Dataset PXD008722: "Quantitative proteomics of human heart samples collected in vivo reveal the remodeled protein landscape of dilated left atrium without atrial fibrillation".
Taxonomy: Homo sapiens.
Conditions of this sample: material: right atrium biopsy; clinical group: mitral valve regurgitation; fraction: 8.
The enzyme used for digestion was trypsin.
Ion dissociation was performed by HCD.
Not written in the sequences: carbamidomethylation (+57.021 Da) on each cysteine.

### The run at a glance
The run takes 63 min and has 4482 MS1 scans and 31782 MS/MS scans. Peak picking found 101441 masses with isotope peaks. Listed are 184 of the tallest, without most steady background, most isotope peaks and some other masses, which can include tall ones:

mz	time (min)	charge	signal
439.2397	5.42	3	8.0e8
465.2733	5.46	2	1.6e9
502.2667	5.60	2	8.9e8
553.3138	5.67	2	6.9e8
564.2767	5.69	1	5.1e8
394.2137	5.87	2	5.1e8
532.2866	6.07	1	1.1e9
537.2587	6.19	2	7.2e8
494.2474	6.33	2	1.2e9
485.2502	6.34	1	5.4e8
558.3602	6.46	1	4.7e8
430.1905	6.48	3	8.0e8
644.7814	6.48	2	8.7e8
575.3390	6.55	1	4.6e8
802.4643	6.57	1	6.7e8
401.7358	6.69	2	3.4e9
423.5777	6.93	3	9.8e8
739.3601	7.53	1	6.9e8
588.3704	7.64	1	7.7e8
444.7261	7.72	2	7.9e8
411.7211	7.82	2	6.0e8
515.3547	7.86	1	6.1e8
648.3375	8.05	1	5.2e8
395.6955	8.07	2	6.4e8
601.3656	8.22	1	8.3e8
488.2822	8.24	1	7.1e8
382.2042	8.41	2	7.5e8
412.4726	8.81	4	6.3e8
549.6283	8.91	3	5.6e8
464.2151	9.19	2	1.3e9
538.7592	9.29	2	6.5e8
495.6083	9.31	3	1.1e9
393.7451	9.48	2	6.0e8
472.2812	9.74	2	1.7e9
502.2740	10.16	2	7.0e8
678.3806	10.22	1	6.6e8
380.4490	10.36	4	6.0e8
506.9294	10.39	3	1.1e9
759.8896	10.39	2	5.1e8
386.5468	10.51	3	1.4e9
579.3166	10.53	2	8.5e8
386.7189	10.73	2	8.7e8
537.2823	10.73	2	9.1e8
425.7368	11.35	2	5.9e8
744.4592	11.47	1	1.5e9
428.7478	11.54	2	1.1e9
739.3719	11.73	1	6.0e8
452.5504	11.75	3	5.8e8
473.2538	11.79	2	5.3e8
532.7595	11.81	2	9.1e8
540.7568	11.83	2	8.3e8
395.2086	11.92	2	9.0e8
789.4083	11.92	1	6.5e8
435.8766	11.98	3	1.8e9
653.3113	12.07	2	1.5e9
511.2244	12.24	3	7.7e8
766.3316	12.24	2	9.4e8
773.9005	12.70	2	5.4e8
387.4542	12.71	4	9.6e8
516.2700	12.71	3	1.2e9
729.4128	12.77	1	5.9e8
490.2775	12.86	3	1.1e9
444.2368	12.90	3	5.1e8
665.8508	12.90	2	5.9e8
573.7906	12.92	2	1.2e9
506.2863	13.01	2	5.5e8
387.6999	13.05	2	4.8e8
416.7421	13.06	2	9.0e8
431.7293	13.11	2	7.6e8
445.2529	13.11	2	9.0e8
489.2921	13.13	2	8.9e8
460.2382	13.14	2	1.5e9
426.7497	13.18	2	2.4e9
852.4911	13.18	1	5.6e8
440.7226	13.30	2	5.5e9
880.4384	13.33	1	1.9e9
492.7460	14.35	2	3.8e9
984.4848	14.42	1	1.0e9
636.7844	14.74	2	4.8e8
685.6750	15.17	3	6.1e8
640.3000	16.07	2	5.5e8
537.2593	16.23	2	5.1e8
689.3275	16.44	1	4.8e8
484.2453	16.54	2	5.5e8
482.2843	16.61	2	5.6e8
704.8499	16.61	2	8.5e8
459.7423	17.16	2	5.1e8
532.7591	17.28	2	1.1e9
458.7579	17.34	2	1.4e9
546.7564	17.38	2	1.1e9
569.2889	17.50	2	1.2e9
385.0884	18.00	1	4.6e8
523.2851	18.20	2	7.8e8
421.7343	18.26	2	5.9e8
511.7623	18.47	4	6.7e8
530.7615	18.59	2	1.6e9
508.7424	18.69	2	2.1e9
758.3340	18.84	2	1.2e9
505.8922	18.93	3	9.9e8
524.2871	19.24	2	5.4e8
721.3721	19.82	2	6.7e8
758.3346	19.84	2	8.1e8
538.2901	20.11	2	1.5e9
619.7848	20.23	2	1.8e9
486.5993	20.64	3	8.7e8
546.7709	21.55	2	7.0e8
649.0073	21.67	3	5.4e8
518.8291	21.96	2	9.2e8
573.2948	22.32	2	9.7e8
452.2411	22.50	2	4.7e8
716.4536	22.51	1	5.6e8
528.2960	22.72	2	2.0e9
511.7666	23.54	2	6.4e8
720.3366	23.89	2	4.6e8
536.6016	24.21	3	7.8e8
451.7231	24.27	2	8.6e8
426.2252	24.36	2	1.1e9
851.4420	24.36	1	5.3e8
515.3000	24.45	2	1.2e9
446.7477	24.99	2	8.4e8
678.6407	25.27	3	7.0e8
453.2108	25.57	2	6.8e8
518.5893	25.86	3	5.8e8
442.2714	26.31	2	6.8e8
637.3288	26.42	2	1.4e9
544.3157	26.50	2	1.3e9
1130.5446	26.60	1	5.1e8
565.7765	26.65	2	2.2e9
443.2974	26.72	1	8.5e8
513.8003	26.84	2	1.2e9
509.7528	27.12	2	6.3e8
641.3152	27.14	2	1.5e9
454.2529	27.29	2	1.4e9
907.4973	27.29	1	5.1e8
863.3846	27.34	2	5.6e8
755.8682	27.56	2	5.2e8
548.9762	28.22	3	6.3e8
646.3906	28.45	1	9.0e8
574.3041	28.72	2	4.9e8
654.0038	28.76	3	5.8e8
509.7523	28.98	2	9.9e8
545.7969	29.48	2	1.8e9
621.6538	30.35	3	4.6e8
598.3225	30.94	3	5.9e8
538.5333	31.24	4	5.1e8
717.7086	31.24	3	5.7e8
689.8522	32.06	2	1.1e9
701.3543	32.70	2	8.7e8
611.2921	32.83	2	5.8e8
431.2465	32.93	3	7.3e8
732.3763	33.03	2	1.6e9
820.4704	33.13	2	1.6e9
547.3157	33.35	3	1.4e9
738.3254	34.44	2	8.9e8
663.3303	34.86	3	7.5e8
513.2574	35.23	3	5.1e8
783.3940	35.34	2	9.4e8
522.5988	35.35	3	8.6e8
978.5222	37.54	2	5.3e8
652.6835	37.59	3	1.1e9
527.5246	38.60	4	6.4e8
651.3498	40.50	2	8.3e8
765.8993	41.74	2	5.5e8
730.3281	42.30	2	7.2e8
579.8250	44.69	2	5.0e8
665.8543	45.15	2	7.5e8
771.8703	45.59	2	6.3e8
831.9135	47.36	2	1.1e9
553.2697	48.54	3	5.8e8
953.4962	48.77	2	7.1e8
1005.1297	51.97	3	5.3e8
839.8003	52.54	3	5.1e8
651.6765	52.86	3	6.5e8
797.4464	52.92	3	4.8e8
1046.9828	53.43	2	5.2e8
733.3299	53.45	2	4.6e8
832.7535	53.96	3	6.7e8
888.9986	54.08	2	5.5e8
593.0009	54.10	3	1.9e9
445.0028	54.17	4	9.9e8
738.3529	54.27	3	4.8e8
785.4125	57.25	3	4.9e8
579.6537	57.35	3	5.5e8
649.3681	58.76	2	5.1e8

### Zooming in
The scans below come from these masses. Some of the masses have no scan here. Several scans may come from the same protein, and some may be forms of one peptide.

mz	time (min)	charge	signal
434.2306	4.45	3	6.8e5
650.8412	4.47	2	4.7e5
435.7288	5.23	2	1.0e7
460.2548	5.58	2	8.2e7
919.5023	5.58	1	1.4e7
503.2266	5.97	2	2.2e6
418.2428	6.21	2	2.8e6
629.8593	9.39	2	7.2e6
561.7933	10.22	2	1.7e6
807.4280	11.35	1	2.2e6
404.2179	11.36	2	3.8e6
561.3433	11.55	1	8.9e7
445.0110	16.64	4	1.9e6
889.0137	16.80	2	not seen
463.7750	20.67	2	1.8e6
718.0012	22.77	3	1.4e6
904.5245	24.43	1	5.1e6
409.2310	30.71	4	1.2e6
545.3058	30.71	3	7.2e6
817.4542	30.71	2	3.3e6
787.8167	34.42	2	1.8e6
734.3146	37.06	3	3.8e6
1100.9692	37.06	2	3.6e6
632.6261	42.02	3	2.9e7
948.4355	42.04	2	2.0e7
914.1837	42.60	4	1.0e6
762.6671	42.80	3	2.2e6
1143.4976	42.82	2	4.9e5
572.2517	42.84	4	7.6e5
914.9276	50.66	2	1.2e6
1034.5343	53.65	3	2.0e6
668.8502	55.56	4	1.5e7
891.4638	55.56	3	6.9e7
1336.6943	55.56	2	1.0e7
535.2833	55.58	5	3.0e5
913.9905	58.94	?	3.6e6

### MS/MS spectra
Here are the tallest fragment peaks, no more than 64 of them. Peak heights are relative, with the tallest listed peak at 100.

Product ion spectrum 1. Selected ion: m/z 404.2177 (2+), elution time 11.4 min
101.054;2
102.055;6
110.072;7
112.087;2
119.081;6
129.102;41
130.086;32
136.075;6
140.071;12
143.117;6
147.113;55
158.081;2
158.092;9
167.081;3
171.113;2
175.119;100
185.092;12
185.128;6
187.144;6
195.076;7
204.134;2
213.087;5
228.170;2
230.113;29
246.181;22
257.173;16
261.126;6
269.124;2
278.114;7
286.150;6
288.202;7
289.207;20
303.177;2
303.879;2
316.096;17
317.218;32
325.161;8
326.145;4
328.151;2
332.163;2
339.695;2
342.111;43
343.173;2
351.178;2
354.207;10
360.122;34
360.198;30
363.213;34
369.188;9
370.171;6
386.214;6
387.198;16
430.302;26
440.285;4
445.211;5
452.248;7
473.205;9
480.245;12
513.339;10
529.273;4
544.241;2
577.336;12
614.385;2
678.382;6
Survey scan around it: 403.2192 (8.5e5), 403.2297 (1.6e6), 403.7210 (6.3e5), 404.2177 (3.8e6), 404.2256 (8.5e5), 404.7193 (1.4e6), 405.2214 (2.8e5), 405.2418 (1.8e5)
Leading candidate: ETM(+15.99)LAVK, high, 99%
Source protein: Mast cell carboxypeptidase A (CPA3, P15088) (or a close relative)
Interpreted peaks: {"y1": 147.113, "y2": 246.181, "y3": 317.218, "y4": 430.302, "y5": 577.336, "y6": 678.382, "y6++": 339.695, "y1-H2O": 129.102, "y1-NH3": 130.086, "y2-H2O": 228.170, "y5-CH4SO": 513.339, "y6-CH4SO": 614.385, "b2-H2O": 213.087, "b3-H2O": 360.122, "b4-H2O": 473.205, "b5-H2O": 544.241, "a1": 102.055, "int M(+15.99)LA": 332.163}

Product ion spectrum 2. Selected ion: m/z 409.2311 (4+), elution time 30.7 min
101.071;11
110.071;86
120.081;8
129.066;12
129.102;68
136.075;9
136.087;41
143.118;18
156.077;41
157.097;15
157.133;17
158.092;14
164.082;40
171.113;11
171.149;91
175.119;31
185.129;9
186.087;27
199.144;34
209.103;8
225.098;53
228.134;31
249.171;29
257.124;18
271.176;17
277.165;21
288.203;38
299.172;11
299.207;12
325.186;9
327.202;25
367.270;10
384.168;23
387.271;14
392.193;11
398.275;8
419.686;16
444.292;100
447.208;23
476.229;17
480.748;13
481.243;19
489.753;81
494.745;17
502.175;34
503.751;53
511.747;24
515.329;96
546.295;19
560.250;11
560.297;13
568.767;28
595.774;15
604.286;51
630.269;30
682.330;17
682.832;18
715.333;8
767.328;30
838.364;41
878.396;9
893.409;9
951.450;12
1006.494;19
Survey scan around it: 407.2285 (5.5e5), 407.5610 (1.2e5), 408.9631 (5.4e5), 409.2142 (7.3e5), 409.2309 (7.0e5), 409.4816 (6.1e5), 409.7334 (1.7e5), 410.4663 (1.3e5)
Leading candidate: KYQDRDSLIAGVIR, high, 99%
Source protein: TBC1 domain family member 17 (TBC1D17, Q9HA65)
Interpreted peaks: {"y1": 175.119, "y2": 288.203, "y3": 387.271, "y4": 444.292, "y5": 515.329, "b7": 893.409, "b7++": 447.208, "b8": 1006.494, "b8++": 503.751, "b9++": 560.297, "y1-NH3": 158.092, "y2-NH3": 271.176, "b8-H2O++": 494.745, "int AGV": 228.134, "Q immonium": 101.071, "Y immonium": 136.075}

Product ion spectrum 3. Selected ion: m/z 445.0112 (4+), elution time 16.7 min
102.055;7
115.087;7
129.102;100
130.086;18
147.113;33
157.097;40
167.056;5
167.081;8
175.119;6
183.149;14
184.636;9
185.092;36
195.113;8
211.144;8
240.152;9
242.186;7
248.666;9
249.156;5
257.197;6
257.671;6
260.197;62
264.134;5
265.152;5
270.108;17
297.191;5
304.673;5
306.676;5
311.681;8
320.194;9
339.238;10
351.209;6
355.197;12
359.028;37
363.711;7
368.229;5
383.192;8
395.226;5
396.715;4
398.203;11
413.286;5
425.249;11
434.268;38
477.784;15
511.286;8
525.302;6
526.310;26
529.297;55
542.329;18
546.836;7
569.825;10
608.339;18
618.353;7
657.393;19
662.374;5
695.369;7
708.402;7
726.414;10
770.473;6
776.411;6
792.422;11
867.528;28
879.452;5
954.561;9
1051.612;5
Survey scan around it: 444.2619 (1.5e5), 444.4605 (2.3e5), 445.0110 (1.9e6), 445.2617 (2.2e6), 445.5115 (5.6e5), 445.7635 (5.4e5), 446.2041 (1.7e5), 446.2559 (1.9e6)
Leading candidate: KKGVEPSPSPIKPGDIK, high, 99%
Source protein: Ubiquitin recognition factor in ER-associated degradation protein 1 (UFD1, Q92890)
Interpreted peaks: {"y1": 147.113, "y2": 260.197, "y5": 529.297, "y5++": 265.152, "y6": 657.393, "y7": 770.473, "y8": 867.528, "y8++": 434.268, "y9": 954.561, "y9++": 477.784, "y10": 1051.612, "y10++": 526.310, "y10+++": 351.209, "y11++": 569.825, "y12++": 618.353, "b2": 257.197, "b2++": 129.102, "b4": 413.286, "b5": 542.329, "b6++": 320.194, "b7": 726.414, "b7++": 363.711, "y1-NH3": 130.086, "y2-H2O": 242.186, "y5-H2O": 511.286, "b3-NH3": 297.191, "b5-NH3": 525.302, "b6-NH3++": 311.681, "b7-H2O": 708.402, "b7-NH3++": 355.197, "int GV": 157.097, "int PS-H2O": 167.081, "int PI-CO": 183.149, "int PS": 185.092, "int PI": 211.144, "int PGD": 270.108, "int PIK": 339.238, "int GVEP": 383.192, "int PSPI": 395.226, "int KPGD": 398.203, "int PIKPGD": 608.339, "E immonium": 102.055}

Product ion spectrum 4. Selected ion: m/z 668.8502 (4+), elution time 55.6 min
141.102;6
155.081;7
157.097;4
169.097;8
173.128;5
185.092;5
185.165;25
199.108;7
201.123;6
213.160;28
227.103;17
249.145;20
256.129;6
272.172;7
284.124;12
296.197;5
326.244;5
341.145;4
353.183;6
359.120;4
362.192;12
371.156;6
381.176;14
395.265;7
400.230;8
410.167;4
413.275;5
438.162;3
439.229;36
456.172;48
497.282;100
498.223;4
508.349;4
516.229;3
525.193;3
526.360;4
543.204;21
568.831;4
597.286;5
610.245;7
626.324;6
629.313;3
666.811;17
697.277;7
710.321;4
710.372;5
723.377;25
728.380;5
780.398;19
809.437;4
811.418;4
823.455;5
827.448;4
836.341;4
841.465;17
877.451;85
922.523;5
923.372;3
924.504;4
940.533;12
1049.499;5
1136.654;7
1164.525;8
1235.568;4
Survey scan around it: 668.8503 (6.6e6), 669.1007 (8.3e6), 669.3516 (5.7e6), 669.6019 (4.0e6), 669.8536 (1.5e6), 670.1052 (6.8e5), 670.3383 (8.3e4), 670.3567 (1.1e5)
Leading candidate: VLLSLAEDVLTVSPADGDPGPEPGAPR, high, 99%
Source protein: Alpha-1-syntrophin (SNTA1, Q13424)
Interpreted peaks: {"y2": 272.172, "y4": 400.230, "y5": 497.282, "y5++": 249.145, "y6": 626.324, "y7": 723.377, "y7++": 362.192, "y8": 780.398, "y9": 877.451, "y9++": 439.229, "y11": 1049.499, "y12": 1164.525, "y13": 1235.568, "y14++": 666.811, "y15++": 710.321, "b2": 213.160, "b3": 326.244, "b4": 413.275, "b5": 526.360, "b8": 841.465, "b9": 940.533, "y7-H2O++": 353.183, "b4-H2O": 395.265, "b5-H2O": 508.349, "b8-H2O": 823.455, "b9-H2O": 922.523, "b11-H2O": 1136.654, "a2": 185.165, "int PA-CO": 141.102, "int PG": 155.081, "int SP-CO": 157.097, "int PA": 169.097, "int LS-CO": 173.128, "int SP": 185.092, "int PE-CO": 199.108, "int LS": 201.123, "int PE": 227.103, "int SPA": 256.129, "int PAD": 284.124, "int PADG": 341.145, "int ADGD": 359.120, "int SPAD": 371.156, "int PGPE": 381.176, "int PADGD": 456.172}

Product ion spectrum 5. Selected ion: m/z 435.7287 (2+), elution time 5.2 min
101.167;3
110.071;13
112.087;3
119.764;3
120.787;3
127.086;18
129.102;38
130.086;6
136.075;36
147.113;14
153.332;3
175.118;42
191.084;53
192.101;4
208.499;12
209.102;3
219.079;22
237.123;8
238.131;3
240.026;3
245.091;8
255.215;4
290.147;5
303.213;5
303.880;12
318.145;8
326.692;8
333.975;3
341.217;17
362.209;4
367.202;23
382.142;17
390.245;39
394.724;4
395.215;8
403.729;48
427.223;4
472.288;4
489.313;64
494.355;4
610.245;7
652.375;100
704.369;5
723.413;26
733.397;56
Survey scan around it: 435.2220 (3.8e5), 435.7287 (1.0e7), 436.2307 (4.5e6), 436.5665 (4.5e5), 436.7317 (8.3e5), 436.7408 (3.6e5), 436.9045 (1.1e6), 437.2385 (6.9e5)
Leading candidate: M(+15.99)AYVSKR, high, 99%
Source protein: Alpha-1-syntrophin (SNTA1, Q13424)
Interpreted peaks: {"y1": 175.118, "y2": 303.213, "y3": 390.245, "y4": 489.313, "y5": 652.375, "y5++": 326.692, "y6": 723.413, "y6++": 362.209, "b2": 219.079, "b3": 382.142, "y4-NH3": 472.288, "b3-CH4SO": 318.145, "a2": 191.084, "p-CH4SO++": 403.729, "R-NH3 immonium": 112.087, "Y immonium": 136.075}

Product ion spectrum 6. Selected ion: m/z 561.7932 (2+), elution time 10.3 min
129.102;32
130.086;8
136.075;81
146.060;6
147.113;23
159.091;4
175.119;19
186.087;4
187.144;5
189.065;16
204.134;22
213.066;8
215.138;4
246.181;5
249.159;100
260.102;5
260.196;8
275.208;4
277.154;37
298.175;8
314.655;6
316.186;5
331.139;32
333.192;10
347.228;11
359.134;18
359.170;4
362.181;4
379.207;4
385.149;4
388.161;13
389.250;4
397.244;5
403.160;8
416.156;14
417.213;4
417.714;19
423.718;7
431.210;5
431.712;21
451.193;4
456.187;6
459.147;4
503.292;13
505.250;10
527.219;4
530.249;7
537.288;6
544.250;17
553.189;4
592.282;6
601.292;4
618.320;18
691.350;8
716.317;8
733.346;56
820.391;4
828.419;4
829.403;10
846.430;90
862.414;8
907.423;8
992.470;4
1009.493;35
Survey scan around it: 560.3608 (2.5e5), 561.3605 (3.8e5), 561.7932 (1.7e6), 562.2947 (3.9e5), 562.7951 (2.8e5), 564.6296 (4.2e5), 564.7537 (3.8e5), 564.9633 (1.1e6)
Leading candidate: IYIDDNNKK, high, 99%
Source protein: Phosphatidylinositol 5-phosphate 4-kinase type-2 alpha (PIP4K2A, P48426)
Interpreted peaks: {"y1": 147.113, "y2": 275.208, "y3": 389.250, "y4": 503.292, "y5": 618.320, "y6": 733.346, "y7": 846.430, "y7++": 423.718, "y8": 1009.493, "y8++": 505.250, "b2": 277.154, "y1-H2O": 129.102, "y1-NH3": 130.086, "y5-NH3": 601.292, "y7-H2O": 828.419, "y7-NH3": 829.403, "y8-NH3": 992.470, "b6-H2O": 716.317, "a2": 249.159, "int DDNN": 459.147, "Y immonium": 136.075}

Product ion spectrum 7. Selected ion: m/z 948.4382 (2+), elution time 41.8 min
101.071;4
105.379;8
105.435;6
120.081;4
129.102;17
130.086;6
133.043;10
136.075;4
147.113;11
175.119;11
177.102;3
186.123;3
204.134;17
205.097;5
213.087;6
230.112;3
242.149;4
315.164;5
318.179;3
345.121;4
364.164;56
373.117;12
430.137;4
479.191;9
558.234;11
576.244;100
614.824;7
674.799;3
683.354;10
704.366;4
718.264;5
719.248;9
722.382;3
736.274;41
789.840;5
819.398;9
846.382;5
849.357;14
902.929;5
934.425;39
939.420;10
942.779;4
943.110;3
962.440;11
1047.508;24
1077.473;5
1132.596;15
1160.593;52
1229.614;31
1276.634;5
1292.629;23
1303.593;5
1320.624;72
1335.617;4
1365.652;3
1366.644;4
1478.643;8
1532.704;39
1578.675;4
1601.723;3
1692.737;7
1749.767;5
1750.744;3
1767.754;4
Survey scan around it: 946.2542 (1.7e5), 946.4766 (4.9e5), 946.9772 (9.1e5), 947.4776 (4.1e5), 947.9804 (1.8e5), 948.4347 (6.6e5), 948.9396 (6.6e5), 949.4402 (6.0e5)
Leading candidate: GFLTERDDILCPDCGK, high, 99%
Source protein: Four and a half LIM domains protein 2 (FHL2, Q14192)
Interpreted peaks: {"y1": 147.113, "y2": 204.134, "y3": 364.164, "y4": 479.191, "y5": 576.244, "y6": 736.274, "y7": 849.357, "y8": 962.440, "y9": 1077.473, "y11++": 674.799, "y13": 1578.675, "y13++": 789.840, "y14++": 846.382, "b2": 205.097, "b3": 318.179, "b6": 704.366, "b7": 819.398, "b8": 934.425, "b9": 1047.508, "b10": 1160.593, "b11": 1320.624, "b13": 1532.704, "b14": 1692.737, "b15": 1749.767, "y1-H2O": 129.102, "y1-NH3": 130.086, "y2-H2O": 186.123, "y5-H2O": 558.234, "y6-H2O": 718.264, "y6-NH3": 719.248, "b11-NH3": 1303.593, "a2": 177.102, "a10": 1132.596, "a11": 1292.629, "p-H2O++": 939.420, "int PD": 213.087, "int CPD": 373.117, "int PDCG": 430.137, "F immonium": 120.081, "C(cam) immonium": 133.043}

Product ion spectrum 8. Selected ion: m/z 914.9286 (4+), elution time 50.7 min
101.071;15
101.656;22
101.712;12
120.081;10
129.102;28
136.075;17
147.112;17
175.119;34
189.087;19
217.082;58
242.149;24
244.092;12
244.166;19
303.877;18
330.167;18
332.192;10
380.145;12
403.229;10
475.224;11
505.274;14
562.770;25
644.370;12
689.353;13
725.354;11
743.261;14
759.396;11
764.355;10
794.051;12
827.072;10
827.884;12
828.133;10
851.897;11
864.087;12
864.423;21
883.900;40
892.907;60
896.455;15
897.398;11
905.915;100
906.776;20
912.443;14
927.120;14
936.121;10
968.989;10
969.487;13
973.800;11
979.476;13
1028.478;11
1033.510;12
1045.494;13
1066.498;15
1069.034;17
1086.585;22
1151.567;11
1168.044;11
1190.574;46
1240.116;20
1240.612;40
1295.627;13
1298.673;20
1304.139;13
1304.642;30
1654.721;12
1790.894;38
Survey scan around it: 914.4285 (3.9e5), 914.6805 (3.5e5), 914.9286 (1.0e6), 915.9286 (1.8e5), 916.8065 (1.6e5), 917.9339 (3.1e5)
Leading candidate: SELQDM(+15.99)EAQQVNEAESAREQLQDLHDQIAGQK as its M+2 isotope, fairly high, 90%
Source protein: Golgin subfamily A member 5 (GOLGA5, Q8TBA6)
Interpreted peaks: {"y1": 147.112, "y3": 332.192, "y4": 403.229, "y6": 644.370, "y7": 759.396, "y8": 896.455, "y9++": 505.274, "y17++": 968.989, "y18++": 1033.510, "y18+++": 689.353, "y19++": 1069.034, "y21++": 1190.574, "y21+++": 794.051, "y22++": 1240.116, "y22+++": 827.072, "y23++": 1304.139, "y24+++": 912.443, "y25+++": 936.121, "y28+++": 1066.498, "b2": 217.082, "b3": 330.167, "y1-H2O": 129.102, "y23-NH3++": 1295.627, "b15-CH4SO": 1654.721, "a2": 189.087, "int IAG": 242.149, "Q immonium": 101.071, "y17++ isotope": 969.487, "y22++ isotope": 1240.612, "y23++ isotope": 1304.642}

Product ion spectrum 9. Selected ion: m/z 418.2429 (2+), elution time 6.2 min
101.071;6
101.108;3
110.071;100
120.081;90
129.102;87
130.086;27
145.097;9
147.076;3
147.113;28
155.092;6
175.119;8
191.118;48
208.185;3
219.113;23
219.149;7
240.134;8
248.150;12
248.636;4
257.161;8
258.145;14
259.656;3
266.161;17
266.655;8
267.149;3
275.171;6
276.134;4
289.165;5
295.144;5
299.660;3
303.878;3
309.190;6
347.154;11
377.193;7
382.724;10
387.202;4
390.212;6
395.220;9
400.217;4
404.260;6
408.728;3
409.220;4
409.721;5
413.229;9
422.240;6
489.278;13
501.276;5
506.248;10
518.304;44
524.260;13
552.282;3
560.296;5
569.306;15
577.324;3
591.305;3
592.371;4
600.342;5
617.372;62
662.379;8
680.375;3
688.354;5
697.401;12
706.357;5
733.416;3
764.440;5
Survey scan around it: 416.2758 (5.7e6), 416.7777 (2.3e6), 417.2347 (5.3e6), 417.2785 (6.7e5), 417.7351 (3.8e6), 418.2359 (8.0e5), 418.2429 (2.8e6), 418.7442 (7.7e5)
Leading candidate: AFVNTRK, high, 98%
Source protein: General transcription factor II-I (GTF2I, P78347)
Interpreted peaks: {"y1": 147.113, "y3": 404.260, "y4": 518.304, "y4++": 259.656, "y5": 617.372, "y5++": 309.190, "y6": 764.440, "y6++": 382.724, "b2": 219.113, "y1-H2O": 129.102, "y1-NH3": 130.086, "y4-NH3": 501.276, "y5-NH3": 600.342, "a2": 191.118, "K immonium": 101.108, "F immonium": 120.081}

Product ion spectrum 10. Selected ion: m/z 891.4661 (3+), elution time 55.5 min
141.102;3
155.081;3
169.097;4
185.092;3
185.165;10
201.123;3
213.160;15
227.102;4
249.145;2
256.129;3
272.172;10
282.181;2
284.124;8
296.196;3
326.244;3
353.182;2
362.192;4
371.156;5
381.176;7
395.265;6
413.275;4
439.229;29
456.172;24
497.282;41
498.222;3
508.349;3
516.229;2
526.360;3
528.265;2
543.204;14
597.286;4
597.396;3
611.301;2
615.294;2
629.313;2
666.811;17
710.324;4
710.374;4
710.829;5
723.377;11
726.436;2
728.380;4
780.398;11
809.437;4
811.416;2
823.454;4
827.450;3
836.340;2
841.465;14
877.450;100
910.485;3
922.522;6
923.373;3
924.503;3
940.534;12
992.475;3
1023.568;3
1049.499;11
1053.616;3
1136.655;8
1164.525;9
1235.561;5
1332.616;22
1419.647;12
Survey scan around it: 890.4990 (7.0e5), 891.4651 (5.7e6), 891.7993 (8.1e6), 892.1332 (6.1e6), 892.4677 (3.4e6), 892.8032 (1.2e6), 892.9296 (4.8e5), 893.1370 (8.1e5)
Same neutral mass as scan 4, at another charge and at about the same time. The peaks in common include that scan's y8, y9, y9++, y11, y12, y13, y14++ and y15++.
Leading candidate: VLLSLAEDVLTVSPADGDPGPEPGAPR, high, 99%
Source protein: Alpha-1-syntrophin (SNTA1, Q13424)
Interpreted peaks: {"y2": 272.172, "y5": 497.282, "y5++": 249.145, "y7": 723.377, "y7++": 362.192, "y8": 780.398, "y9": 877.450, "y9++": 439.229, "y10": 992.475, "y11": 1049.499, "y12": 1164.525, "y13": 1235.561, "y14": 1332.616, "y14++": 666.811, "y15": 1419.647, "y15++": 710.324, "b2": 213.160, "b3": 326.244, "b4": 413.275, "b5": 526.360, "b6": 597.396, "b7": 726.436, "b8": 841.465, "b9": 940.534, "b10": 1053.616, "b4-H2O": 395.265, "b5-H2O": 508.349, "b8-H2O": 823.454, "b9-H2O": 922.522, "b11-H2O": 1136.655, "a2": 185.165, "int PA-CO": 141.102, "int PG": 155.081, "int PA": 169.097, "int SP": 185.092, "int LS": 201.123, "int PE": 227.102, "int SPA": 256.129, "int PAD": 284.124, "int SPAD": 371.156, "int PGPE": 381.176, "int PADGD": 456.172, "y15++ isotope": 710.829}

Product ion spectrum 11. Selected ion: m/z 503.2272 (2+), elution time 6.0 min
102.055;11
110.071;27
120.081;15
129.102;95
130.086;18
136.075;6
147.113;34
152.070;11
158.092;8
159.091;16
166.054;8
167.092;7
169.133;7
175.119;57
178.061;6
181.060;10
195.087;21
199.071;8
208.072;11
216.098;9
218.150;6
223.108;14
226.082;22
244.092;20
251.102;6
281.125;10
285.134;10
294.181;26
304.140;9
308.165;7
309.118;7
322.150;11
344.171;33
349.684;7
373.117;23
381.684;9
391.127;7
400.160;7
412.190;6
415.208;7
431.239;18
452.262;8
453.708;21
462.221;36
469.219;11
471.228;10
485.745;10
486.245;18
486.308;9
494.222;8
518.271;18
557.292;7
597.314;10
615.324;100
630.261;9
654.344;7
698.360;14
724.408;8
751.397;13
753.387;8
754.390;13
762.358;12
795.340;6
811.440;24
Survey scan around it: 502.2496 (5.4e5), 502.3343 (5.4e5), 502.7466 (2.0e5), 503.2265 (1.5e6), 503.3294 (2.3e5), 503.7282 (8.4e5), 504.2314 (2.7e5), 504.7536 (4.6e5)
Leading candidate: ENM(+15.99)PSHFK, high, 99%
Source protein: Phosphatidylinositol 5-phosphate 4-kinase type-2 alpha (PIP4K2A, P48426)
Interpreted peaks: {"y1": 147.113, "y2": 294.181, "y3": 431.239, "y4": 518.271, "y5": 615.324, "y5++": 308.165, "y6": 762.358, "y6++": 381.684, "b2": 244.092, "b3": 391.127, "y1-H2O": 129.102, "y1-NH3": 130.086, "y5-H2O": 597.314, "y6-CH4SO": 698.360, "y6-CH4SO++": 349.684, "b2-H2O": 226.082, "b3-H2O": 373.117, "b7-CH4SO": 795.340, "a1": 102.055, "a2": 216.098, "p-CH4SO++": 471.228, "p-H2O++": 494.222, "int PSH-H2O": 304.140, "int PSH": 322.150, "int PSHF": 469.219, "H immonium": 110.071, "F immonium": 120.081}

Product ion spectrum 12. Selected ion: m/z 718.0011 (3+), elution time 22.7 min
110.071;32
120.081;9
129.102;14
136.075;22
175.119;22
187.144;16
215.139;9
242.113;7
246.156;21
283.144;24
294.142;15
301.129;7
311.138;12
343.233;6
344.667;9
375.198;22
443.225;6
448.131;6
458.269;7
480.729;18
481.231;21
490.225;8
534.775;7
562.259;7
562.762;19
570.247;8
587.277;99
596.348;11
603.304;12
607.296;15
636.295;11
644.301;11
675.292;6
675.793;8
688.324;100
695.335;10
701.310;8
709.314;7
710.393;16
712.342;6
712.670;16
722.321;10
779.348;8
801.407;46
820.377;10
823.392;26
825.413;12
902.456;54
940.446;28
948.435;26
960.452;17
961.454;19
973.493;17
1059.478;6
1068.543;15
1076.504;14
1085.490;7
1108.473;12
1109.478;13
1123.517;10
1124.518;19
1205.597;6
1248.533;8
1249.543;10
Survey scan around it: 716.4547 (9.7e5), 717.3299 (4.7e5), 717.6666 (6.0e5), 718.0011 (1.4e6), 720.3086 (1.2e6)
Leading candidate: no peptide assigned

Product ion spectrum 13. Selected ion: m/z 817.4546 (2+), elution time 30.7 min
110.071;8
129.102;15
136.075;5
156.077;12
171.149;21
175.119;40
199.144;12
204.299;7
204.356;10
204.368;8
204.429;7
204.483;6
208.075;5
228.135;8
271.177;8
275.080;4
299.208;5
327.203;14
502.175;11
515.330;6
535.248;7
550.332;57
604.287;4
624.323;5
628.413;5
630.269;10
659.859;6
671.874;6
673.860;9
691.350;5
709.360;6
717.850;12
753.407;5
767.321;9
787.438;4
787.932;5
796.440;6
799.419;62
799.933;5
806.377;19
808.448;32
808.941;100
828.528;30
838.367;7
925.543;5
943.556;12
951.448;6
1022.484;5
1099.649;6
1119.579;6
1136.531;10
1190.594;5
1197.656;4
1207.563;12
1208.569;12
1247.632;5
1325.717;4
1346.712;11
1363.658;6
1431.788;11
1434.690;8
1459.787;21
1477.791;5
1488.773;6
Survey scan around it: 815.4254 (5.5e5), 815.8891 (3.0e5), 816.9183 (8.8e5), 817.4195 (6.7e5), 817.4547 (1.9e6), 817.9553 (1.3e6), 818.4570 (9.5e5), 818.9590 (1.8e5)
Leading candidate: KYQDRDSLIAGVIR, high, 99%
Source protein: TBC1 domain family member 17 (TBC1D17, Q9HA65)
Interpreted peaks: {"y1": 175.119, "y5": 515.330, "y6": 628.413, "y8": 828.528, "y9": 943.556, "y10": 1099.649, "y10++": 550.332, "y12++": 671.874, "y13++": 753.407, "b4": 535.248, "b5": 691.350, "b6": 806.377, "b9": 1119.579, "b11": 1247.632, "b11++": 624.323, "b12": 1346.712, "b12++": 673.860, "b13": 1459.787, "y2-NH3": 271.177, "y9-H2O": 925.543, "y11-NH3": 1197.656, "y12-NH3": 1325.717, "y13-NH3": 1488.773, "a13": 1431.788, "p-H2O++": 808.448, "p-NH3++": 808.941, "int AGV": 228.135, "Y immonium": 136.075}

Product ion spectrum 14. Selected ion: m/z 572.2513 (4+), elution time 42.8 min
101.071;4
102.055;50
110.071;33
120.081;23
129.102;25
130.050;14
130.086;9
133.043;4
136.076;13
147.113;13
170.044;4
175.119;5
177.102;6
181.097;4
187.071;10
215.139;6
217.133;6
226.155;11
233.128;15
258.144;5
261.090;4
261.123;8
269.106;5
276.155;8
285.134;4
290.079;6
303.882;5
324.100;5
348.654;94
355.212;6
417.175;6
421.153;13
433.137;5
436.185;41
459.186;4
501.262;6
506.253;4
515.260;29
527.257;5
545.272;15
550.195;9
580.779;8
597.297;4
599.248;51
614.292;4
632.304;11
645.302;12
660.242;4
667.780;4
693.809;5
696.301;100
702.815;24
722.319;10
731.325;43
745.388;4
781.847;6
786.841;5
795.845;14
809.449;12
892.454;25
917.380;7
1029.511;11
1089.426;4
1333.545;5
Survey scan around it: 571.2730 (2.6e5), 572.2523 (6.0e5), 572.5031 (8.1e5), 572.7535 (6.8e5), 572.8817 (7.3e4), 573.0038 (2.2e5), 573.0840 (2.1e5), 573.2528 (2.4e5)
Leading candidate: KPFGN(+0.98)SLFHMEDGEPYCEK, high, 98%
Source protein: LIM domain-binding protein 3 (LDB3, O75112)
Interpreted peaks: {"y1": 147.113, "y2": 276.155, "y3": 436.185, "y4": 599.248, "y5": 696.301, "y5++": 348.654, "b2": 226.155, "b5": 545.272, "b6": 632.304, "b7": 745.388, "b8": 892.454, "b9": 1029.511, "b9++": 515.260, "b10++": 580.779, "b11++": 645.302, "b12++": 702.815, "b13++": 731.325, "b14++": 795.845, "y1-H2O": 129.102, "y1-NH3": 130.086, "y2-H2O": 258.144, "b3-H2O": 355.212, "b5-H2O": 527.257, "b6-H2O": 614.292, "b9-H2O++": 506.253, "b12-H2O++": 693.809, "b13-H2O++": 722.319, "b14-H2O++": 786.841, "int GE": 187.071, "int PY-CO": 233.128, "int ME": 261.090, "int PY": 261.123, "int HM": 269.106, "int FH": 285.134, "int CE": 290.079, "int YC": 324.100, "int PFGN(+0.98)": 417.175, "int PYC": 421.153, "int MEDG": 433.137, "int EPYC": 550.195, "E immonium": 102.055, "H immonium": 110.071, "F immonium": 120.081, "C(cam) immonium": 133.043, "Y immonium": 136.076}

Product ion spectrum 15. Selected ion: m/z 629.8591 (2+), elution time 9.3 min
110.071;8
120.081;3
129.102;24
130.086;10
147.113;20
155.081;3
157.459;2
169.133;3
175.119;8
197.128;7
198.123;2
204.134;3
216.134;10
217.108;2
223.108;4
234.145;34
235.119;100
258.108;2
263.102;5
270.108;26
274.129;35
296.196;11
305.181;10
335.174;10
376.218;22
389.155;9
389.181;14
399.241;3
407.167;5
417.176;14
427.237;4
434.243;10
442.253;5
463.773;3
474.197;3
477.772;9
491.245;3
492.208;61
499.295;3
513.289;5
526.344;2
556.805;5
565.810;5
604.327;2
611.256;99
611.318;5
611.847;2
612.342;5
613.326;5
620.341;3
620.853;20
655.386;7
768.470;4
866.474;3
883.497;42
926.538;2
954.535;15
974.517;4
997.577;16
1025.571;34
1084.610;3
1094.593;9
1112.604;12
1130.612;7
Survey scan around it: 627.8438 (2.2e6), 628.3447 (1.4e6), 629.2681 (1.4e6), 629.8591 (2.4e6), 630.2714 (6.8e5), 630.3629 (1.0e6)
Leading candidate: KRLQELDAASK, high, 99%
Source protein: Clathrin light chain B (CLTB, P09497)
Interpreted peaks: {"y1": 147.113, "y2": 234.145, "y3": 305.181, "y4": 376.218, "y5": 491.245, "y6": 604.327, "y9": 974.517, "y10": 1130.612, "y10++": 565.810, "b4": 526.344, "b5": 655.386, "b6": 768.470, "b7": 883.497, "b7++": 442.253, "b8": 954.535, "b8++": 477.772, "b9": 1025.571, "b9++": 513.289, "b10": 1112.604, "b10++": 556.805, "y1-H2O": 129.102, "y1-NH3": 130.086, "y2-H2O": 216.134, "b7-NH3": 866.474, "b10-H2O": 1094.593, "a8": 926.538, "a9": 997.577, "a10": 1084.610, "p-H2O++": 620.853, "int DAA": 258.108}

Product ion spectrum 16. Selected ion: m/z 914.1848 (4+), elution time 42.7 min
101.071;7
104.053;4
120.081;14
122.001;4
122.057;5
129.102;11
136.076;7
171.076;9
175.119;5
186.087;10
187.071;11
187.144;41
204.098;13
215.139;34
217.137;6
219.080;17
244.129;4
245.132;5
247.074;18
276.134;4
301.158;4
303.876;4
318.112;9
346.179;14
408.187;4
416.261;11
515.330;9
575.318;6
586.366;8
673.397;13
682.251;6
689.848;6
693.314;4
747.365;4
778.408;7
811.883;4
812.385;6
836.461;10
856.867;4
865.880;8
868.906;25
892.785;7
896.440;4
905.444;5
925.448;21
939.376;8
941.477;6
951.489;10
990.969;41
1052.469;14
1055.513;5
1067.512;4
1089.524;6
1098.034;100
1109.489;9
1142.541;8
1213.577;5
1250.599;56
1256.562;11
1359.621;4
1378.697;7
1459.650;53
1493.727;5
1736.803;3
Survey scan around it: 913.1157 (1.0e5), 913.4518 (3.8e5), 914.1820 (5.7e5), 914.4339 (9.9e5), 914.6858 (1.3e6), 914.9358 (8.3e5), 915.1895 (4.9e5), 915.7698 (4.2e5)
Leading candidate: unassigned

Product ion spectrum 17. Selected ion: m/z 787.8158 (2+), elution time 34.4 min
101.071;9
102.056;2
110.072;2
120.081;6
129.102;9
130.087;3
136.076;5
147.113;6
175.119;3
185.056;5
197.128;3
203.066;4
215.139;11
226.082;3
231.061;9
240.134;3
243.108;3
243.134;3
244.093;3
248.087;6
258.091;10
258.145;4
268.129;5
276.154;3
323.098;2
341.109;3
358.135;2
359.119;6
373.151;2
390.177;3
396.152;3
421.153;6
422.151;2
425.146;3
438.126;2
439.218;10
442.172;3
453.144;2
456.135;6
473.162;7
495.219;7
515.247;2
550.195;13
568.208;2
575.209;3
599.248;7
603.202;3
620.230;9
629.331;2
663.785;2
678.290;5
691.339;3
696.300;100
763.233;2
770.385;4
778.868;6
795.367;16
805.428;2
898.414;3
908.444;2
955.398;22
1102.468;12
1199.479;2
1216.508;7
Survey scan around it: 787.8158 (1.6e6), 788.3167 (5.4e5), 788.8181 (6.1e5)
Leading candidate: DN(+0.98)QNFCVPCYEK, high, 98%
Source protein: Four and a half LIM domains protein 2 (FHL2, Q14192)
Interpreted peaks: {"y1": 147.113, "y2": 276.154, "y3": 439.218, "y4": 599.248, "y5": 696.300, "y6": 795.367, "y7": 955.398, "y8": 1102.468, "y9": 1216.508, "b2": 231.061, "b3": 359.119, "b4": 473.162, "b5": 620.230, "y1-H2O": 129.102, "y1-NH3": 130.087, "y2-H2O": 258.145, "y5-H2O": 678.290, "y9-NH3": 1199.479, "y10-H2O++": 663.785, "b3-H2O": 341.109, "b4-NH3": 456.135, "b5-NH3": 603.202, "b6-NH3": 763.233, "a2": 203.066, "int VP": 197.128, "int QN": 243.108, "int N(+0.98)Q": 244.093, "int PC": 258.091, "int N(+0.98)QN": 358.135, "int QNF": 390.177, "int PCY": 421.153, "int NFC": 422.151, "int CYE": 453.144, "int PCYE": 550.195, "Q immonium": 101.071, "E immonium": 102.056, "F immonium": 120.081, "Y immonium": 136.076}

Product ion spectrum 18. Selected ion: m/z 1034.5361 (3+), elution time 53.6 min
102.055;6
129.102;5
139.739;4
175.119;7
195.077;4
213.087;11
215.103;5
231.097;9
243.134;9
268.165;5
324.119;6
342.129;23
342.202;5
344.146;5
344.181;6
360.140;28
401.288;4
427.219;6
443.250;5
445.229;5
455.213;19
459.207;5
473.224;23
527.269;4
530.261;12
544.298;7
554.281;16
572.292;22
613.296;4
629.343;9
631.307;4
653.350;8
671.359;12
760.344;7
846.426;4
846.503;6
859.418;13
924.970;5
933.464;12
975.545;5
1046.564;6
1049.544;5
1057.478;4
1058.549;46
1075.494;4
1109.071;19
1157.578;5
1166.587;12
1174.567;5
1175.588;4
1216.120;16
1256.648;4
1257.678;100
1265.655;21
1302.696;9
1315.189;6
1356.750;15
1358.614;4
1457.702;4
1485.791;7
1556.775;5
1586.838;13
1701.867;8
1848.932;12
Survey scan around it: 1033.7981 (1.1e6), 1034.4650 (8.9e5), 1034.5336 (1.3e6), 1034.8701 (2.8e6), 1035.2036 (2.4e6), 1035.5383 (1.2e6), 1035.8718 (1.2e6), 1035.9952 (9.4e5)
Leading candidate: ETELVVVDTPGIFDTEVPNAETSKEIIR, high, 99%
Source protein: GTPase IMAP family member 4 (GIMAP4, Q9NUV9)
Interpreted peaks: {"y1": 175.119, "y3": 401.288, "y7": 846.503, "y8": 975.545, "y11": 1257.678, "y11++": 629.343, "y12": 1356.750, "y13": 1485.791, "y14": 1586.838, "y15": 1701.867, "y16": 1848.932, "y16++": 924.970, "y19++": 1058.549, "y20++": 1109.071, "y21++": 1166.587, "y22++": 1216.120, "y23++": 1265.655, "y24++": 1315.189, "b2": 231.097, "b3": 360.140, "b4": 473.224, "b5": 572.292, "b6": 671.359, "y19-H2O++": 1049.544, "y21-H2O++": 1157.578, "y23-H2O++": 1256.648, "b2-H2O": 213.087, "b3-H2O": 342.129, "b4-H2O": 455.213, "b5-H2O": 554.281, "b6-H2O": 653.350, "a1": 102.055, "a4": 445.229, "a5": 544.298, "int VD": 215.103, "int EL": 243.134, "int PGI": 268.165, "int ELV": 342.202, "int TEL": 344.181, "int TEVP": 427.219, "int TELV": 443.250, "int PGIFD": 530.261, "int PGIFDT": 631.307}

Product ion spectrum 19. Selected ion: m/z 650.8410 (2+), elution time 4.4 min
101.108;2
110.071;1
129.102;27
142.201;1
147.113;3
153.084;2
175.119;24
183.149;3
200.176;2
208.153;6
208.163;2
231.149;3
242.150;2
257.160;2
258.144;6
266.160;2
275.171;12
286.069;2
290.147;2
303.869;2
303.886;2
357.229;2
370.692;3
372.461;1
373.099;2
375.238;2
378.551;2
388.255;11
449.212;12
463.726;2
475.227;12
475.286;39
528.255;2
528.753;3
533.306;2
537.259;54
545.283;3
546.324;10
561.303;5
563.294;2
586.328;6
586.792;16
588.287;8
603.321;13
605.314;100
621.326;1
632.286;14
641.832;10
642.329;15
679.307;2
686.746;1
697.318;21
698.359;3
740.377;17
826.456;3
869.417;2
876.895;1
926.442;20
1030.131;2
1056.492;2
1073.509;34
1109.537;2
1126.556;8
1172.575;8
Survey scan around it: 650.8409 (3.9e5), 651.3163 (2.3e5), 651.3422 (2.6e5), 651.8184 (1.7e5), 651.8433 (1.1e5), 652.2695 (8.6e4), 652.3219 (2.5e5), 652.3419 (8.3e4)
Leading candidate: KVFGEHKANDR, high, 99%
Source protein: Methylmalonyl-CoA mutase, mitochondrial (MMUT, P22033)
Interpreted peaks: {"y1": 175.119, "y2": 290.147, "y4": 475.227, "y5": 603.321, "y6": 740.377, "y6++": 370.692, "y7": 869.417, "y8": 926.442, "y8++": 463.726, "y9": 1073.509, "y9++": 537.259, "y10": 1172.575, "y10++": 586.792, "b3": 375.238, "b5": 561.303, "b6": 698.359, "b7": 826.456, "b10": 1126.556, "y9-NH3": 1056.492, "y9-H2O++": 528.255, "b3-H2O": 357.229, "b10-NH3": 1109.537, "a1": 101.108, "a2": 200.176, "a5": 533.306, "p-H2O++": 641.832, "p-NH3++": 642.329, "int HK": 266.160, "H immonium": 110.071}

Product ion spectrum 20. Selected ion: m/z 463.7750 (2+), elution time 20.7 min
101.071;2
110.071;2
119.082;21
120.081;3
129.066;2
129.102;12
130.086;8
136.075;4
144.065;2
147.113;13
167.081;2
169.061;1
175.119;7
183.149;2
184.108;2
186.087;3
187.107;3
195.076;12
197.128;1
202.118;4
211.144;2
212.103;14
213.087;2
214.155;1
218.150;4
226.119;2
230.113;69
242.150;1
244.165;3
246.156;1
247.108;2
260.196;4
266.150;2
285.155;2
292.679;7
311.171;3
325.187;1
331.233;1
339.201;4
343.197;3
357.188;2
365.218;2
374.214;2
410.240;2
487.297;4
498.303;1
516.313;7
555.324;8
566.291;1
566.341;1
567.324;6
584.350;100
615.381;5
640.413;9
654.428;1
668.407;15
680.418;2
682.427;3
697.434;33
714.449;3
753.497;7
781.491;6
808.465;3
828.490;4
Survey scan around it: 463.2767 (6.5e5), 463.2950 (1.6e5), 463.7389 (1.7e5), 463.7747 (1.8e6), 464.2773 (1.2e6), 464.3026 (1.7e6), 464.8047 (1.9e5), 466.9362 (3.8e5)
Leading candidate: TQIPLQAR, high, 99%
Source protein: Baculoviral IAP repeat-containing protein 2 (BIRC2, Q13490)
Interpreted peaks: {"y1": 175.119, "y2": 246.156, "y3": 374.214, "y4": 487.297, "y5": 584.350, "y5++": 292.679, "y6": 697.434, "b2": 230.113, "b3": 343.197, "y3-NH3": 357.188, "y5-NH3": 567.324, "y7-NH3": 808.465, "b2-H2O": 212.103, "b2-NH3": 213.087, "b3-H2O": 325.187, "a2": 202.118, "int IP-CO": 183.149, "int IP": 211.144, "int QI-CO": 214.155, "int QI": 242.150, "int QIP": 339.201, "int PLQA": 410.240, "Q immonium": 101.071}
Probably co-isolated: RIVEGILK/2 at m/z 464.30, with y1 147.113, y2 260.196, b4 498.303, b5 555.324, b6 668.407, b7 781.491

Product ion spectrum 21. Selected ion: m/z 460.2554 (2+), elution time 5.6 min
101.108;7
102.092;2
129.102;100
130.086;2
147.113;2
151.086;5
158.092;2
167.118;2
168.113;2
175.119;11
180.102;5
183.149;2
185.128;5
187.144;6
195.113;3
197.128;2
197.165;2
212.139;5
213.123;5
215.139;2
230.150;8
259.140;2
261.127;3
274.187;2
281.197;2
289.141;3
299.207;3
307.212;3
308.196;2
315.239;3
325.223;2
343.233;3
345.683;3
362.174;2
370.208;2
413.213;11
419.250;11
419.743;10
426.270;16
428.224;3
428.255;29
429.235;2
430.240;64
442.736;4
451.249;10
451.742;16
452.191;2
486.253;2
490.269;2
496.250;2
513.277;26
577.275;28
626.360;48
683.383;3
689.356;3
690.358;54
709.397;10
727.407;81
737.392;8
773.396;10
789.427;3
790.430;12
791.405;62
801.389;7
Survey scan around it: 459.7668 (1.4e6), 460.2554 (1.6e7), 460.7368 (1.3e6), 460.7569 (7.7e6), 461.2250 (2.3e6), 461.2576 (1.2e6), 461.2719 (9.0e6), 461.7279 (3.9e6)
Leading candidate: KTIM(+15.99)PGTR, high, 99%
Source protein: Four and a half LIM domains protein 2 (FHL2, Q14192)
Interpreted peaks: {"y1": 175.119, "y4": 430.240, "y5": 577.275, "y5++": 289.141, "y6": 690.358, "y6++": 345.683, "y7": 791.405, "b2": 230.150, "b3": 343.233, "b4": 490.269, "y1-NH3": 158.092, "y2-NH3": 259.140, "y4-NH3": 413.213, "y5-CH4SO": 513.277, "y6-CH4SO": 626.360, "y7-CH4SO": 727.407, "y7-H2O": 773.396, "b2-H2O": 212.139, "b2-NH3": 213.123, "b3-H2O": 325.223, "b4-CH4SO": 426.270, "a1": 101.108, "a3": 315.239, "p-CH4SO++": 428.255, "p-H2O++": 451.249, "p-NH3++": 451.742, "int TI-CO": 187.144, "int TI-H2O": 197.128, "int TI": 215.139, "int IM(+15.99)": 261.127, "int TIM(+15.99)": 362.174}

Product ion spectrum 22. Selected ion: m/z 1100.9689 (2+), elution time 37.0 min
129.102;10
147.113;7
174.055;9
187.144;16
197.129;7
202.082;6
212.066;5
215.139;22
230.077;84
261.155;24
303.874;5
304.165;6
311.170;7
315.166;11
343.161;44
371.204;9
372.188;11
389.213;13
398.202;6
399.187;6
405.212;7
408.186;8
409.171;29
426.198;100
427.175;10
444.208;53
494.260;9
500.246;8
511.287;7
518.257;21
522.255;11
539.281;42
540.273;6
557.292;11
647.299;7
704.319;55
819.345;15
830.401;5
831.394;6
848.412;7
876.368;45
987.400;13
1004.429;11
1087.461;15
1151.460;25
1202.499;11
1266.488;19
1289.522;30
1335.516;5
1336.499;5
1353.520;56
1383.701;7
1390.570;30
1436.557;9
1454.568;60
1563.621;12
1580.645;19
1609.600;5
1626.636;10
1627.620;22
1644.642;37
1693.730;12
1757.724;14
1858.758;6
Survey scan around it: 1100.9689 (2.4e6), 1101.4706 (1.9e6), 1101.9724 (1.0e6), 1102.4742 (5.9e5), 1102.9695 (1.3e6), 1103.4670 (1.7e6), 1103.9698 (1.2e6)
Leading candidate: DNLTLW(+3.99)TSDM(+15.99)QGDGEEQNK, fairly high, 90%
Source protein: 14-3-3 protein epsilon (YWHAE, P62258)
Interpreted peaks: {"y1": 147.113, "y2": 261.155, "y3": 389.213, "y4": 518.257, "y5": 647.299, "y6": 704.319, "y7": 819.345, "y8": 876.368, "y9": 1004.429, "y10": 1151.460, "y11": 1266.488, "y12": 1353.520, "y13": 1454.568, "y14": 1644.642, "y15": 1757.724, "y16": 1858.758, "b2": 230.077, "b3": 343.161, "b4": 444.208, "b5": 557.292, "b7": 848.412, "y1-H2O": 129.102, "y3-H2O": 371.204, "y3-NH3": 372.188, "y4-H2O": 500.246, "y9-NH3": 987.400, "y10-CH4SO": 1087.461, "y12-CH4SO": 1289.522, "y12-H2O": 1335.516, "y12-NH3": 1336.499, "y13-CH4SO": 1390.570, "y13-H2O": 1436.557, "y14-CH4SO": 1580.645, "y14-H2O": 1626.636, "y14-NH3": 1627.620, "y15-CH4SO": 1693.730, "b2-H2O": 212.066, "b4-H2O": 426.198, "b5-H2O": 539.281, "b7-H2O": 830.401, "b7-NH3": 831.394, "a2": 202.082, "a3": 315.166, "int LT-CO": 187.144, "int LT-H2O": 197.129, "int LT": 215.139, "int LW(+3.99)": 304.165, "int TLW(+3.99)": 405.212}

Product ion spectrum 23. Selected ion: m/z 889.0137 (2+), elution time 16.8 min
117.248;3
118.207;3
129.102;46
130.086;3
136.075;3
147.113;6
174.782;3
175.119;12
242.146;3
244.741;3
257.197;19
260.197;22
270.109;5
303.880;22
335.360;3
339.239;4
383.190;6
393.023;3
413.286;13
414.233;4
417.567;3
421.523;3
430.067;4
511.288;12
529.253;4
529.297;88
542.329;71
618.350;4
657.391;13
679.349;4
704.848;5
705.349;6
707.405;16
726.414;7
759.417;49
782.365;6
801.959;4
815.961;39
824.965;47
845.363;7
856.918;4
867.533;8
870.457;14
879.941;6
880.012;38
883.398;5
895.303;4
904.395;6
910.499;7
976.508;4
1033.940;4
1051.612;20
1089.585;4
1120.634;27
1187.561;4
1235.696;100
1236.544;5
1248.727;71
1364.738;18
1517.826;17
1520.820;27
The same neutral mass as scan 3, in a different charge state and at about the same time. Shared peaks include that scan's b7, y1, y2, y5, y6, y8, y10 and y12++.
Leading candidate: KKGVEPSPSPIKPGDIK, high, 99%
Source protein: Ubiquitin recognition factor in ER-associated degradation protein 1 (UFD1, Q92890)
Interpreted peaks: {"y1": 147.113, "y2": 260.197, "y5": 529.297, "y6": 657.391, "y8": 867.533, "y10": 1051.612, "y12": 1235.696, "y12++": 618.350, "y13": 1364.738, "y15": 1520.820, "y16++": 824.965, "b2": 257.197, "b4": 413.286, "b5": 542.329, "b7": 726.414, "b9": 910.499, "b11": 1120.634, "b12": 1248.727, "b15": 1517.826, "b15++": 759.417, "b16++": 815.961, "y1-H2O": 129.102, "y1-NH3": 130.086, "y4-H2O": 414.233, "y5-H2O": 511.288, "p-H2O++": 880.012, "int PGD": 270.109, "int PIK": 339.239, "int GVEP": 383.190}

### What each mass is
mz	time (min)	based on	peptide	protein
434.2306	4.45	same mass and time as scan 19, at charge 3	KVFGEHKANDR	MMUT
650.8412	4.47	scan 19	KVFGEHKANDR	MMUT
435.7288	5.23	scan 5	M(+15.99)AYVSKR	SNTA1
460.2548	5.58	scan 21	KTIM(+15.99)PGTR	FHL2
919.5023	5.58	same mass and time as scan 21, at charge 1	KTIM(+15.99)PGTR	FHL2
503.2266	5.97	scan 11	ENM(+15.99)PSHFK	PIP4K2A
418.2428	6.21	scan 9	AFVNTRK	GTF2I
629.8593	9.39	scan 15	KRLQELDAASK	CLTB
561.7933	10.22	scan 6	IYIDDNNKK	PIP4K2A
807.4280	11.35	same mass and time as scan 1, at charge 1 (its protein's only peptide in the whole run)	ETM(+15.99)LAVK	CPA3 (or a close relative) (rests on one peptide)
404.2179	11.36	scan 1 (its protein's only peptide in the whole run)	ETM(+15.99)LAVK	CPA3 (or a close relative) (rests on one peptide)
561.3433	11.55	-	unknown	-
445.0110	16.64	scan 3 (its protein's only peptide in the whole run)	KKGVEPSPSPIKPGDIK	UFD1 (rests on one peptide)
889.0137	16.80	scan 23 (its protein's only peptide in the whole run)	KKGVEPSPSPIKPGDIK	UFD1 (rests on one peptide)
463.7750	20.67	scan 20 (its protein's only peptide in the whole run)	TQIPLQAR	BIRC2 (rests on one peptide)
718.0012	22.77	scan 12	unknown	-
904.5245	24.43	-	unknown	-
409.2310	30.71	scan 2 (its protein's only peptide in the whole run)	KYQDRDSLIAGVIR	TBC1D17 (rests on one peptide)
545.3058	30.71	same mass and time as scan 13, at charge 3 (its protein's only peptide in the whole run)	KYQDRDSLIAGVIR	TBC1D17 (rests on one peptide)
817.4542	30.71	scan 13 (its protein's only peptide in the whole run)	KYQDRDSLIAGVIR	TBC1D17 (rests on one peptide)
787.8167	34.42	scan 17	DN(+0.98)QNFCVPCYEK	FHL2
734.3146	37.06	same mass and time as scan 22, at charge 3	DNLTLW(+3.99)TSDM(+15.99)QGDGEEQNK	YWHAE
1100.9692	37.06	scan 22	DNLTLW(+3.99)TSDM(+15.99)QGDGEEQNK	YWHAE
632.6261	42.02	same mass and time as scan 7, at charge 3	GFLTERDDILCPDCGK	FHL2
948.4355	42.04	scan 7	GFLTERDDILCPDCGK	FHL2
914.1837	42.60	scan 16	unknown	-
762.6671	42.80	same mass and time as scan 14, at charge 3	KPFGN(+0.98)SLFHMEDGEPYCEK	LDB3
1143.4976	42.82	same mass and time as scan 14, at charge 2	KPFGN(+0.98)SLFHMEDGEPYCEK	LDB3
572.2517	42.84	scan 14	KPFGN(+0.98)SLFHMEDGEPYCEK	LDB3
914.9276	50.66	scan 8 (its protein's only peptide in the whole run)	SELQDM(+15.99)EAQQVNEAESAREQLQDLHDQIAGQK as its M+2 isotope	GOLGA5 (rests on one peptide)
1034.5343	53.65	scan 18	ETELVVVDTPGIFDTEVPNAETSKEIIR	GIMAP4
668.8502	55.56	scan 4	VLLSLAEDVLTVSPADGDPGPEPGAPR	SNTA1
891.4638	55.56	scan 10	VLLSLAEDVLTVSPADGDPGPEPGAPR	SNTA1
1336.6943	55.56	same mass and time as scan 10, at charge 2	VLLSLAEDVLTVSPADGDPGPEPGAPR	SNTA1
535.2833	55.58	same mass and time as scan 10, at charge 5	VLLSLAEDVLTVSPADGDPGPEPGAPR	SNTA1
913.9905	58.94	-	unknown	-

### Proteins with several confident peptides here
- Scans 4, 5 and 10: 2 peptides of Alpha-1-syntrophin (SNTA1, Q13424). These scans cover residues 31-57 and 219-225 of its 505 residues.
- Scans 6 and 11: 2 peptides of Phosphatidylinositol 5-phosphate 4-kinase type-2 alpha (PIP4K2A, P48426). These scans cover residues 82-89 and 245-253 of its 406 residues.
- Scans 7, 17 and 21: 3 peptides of Four and a half LIM domains protein 2 (FHL2, Q14192). These scans cover residues 106-113, 145-156 and 262-277 of its 279 residues.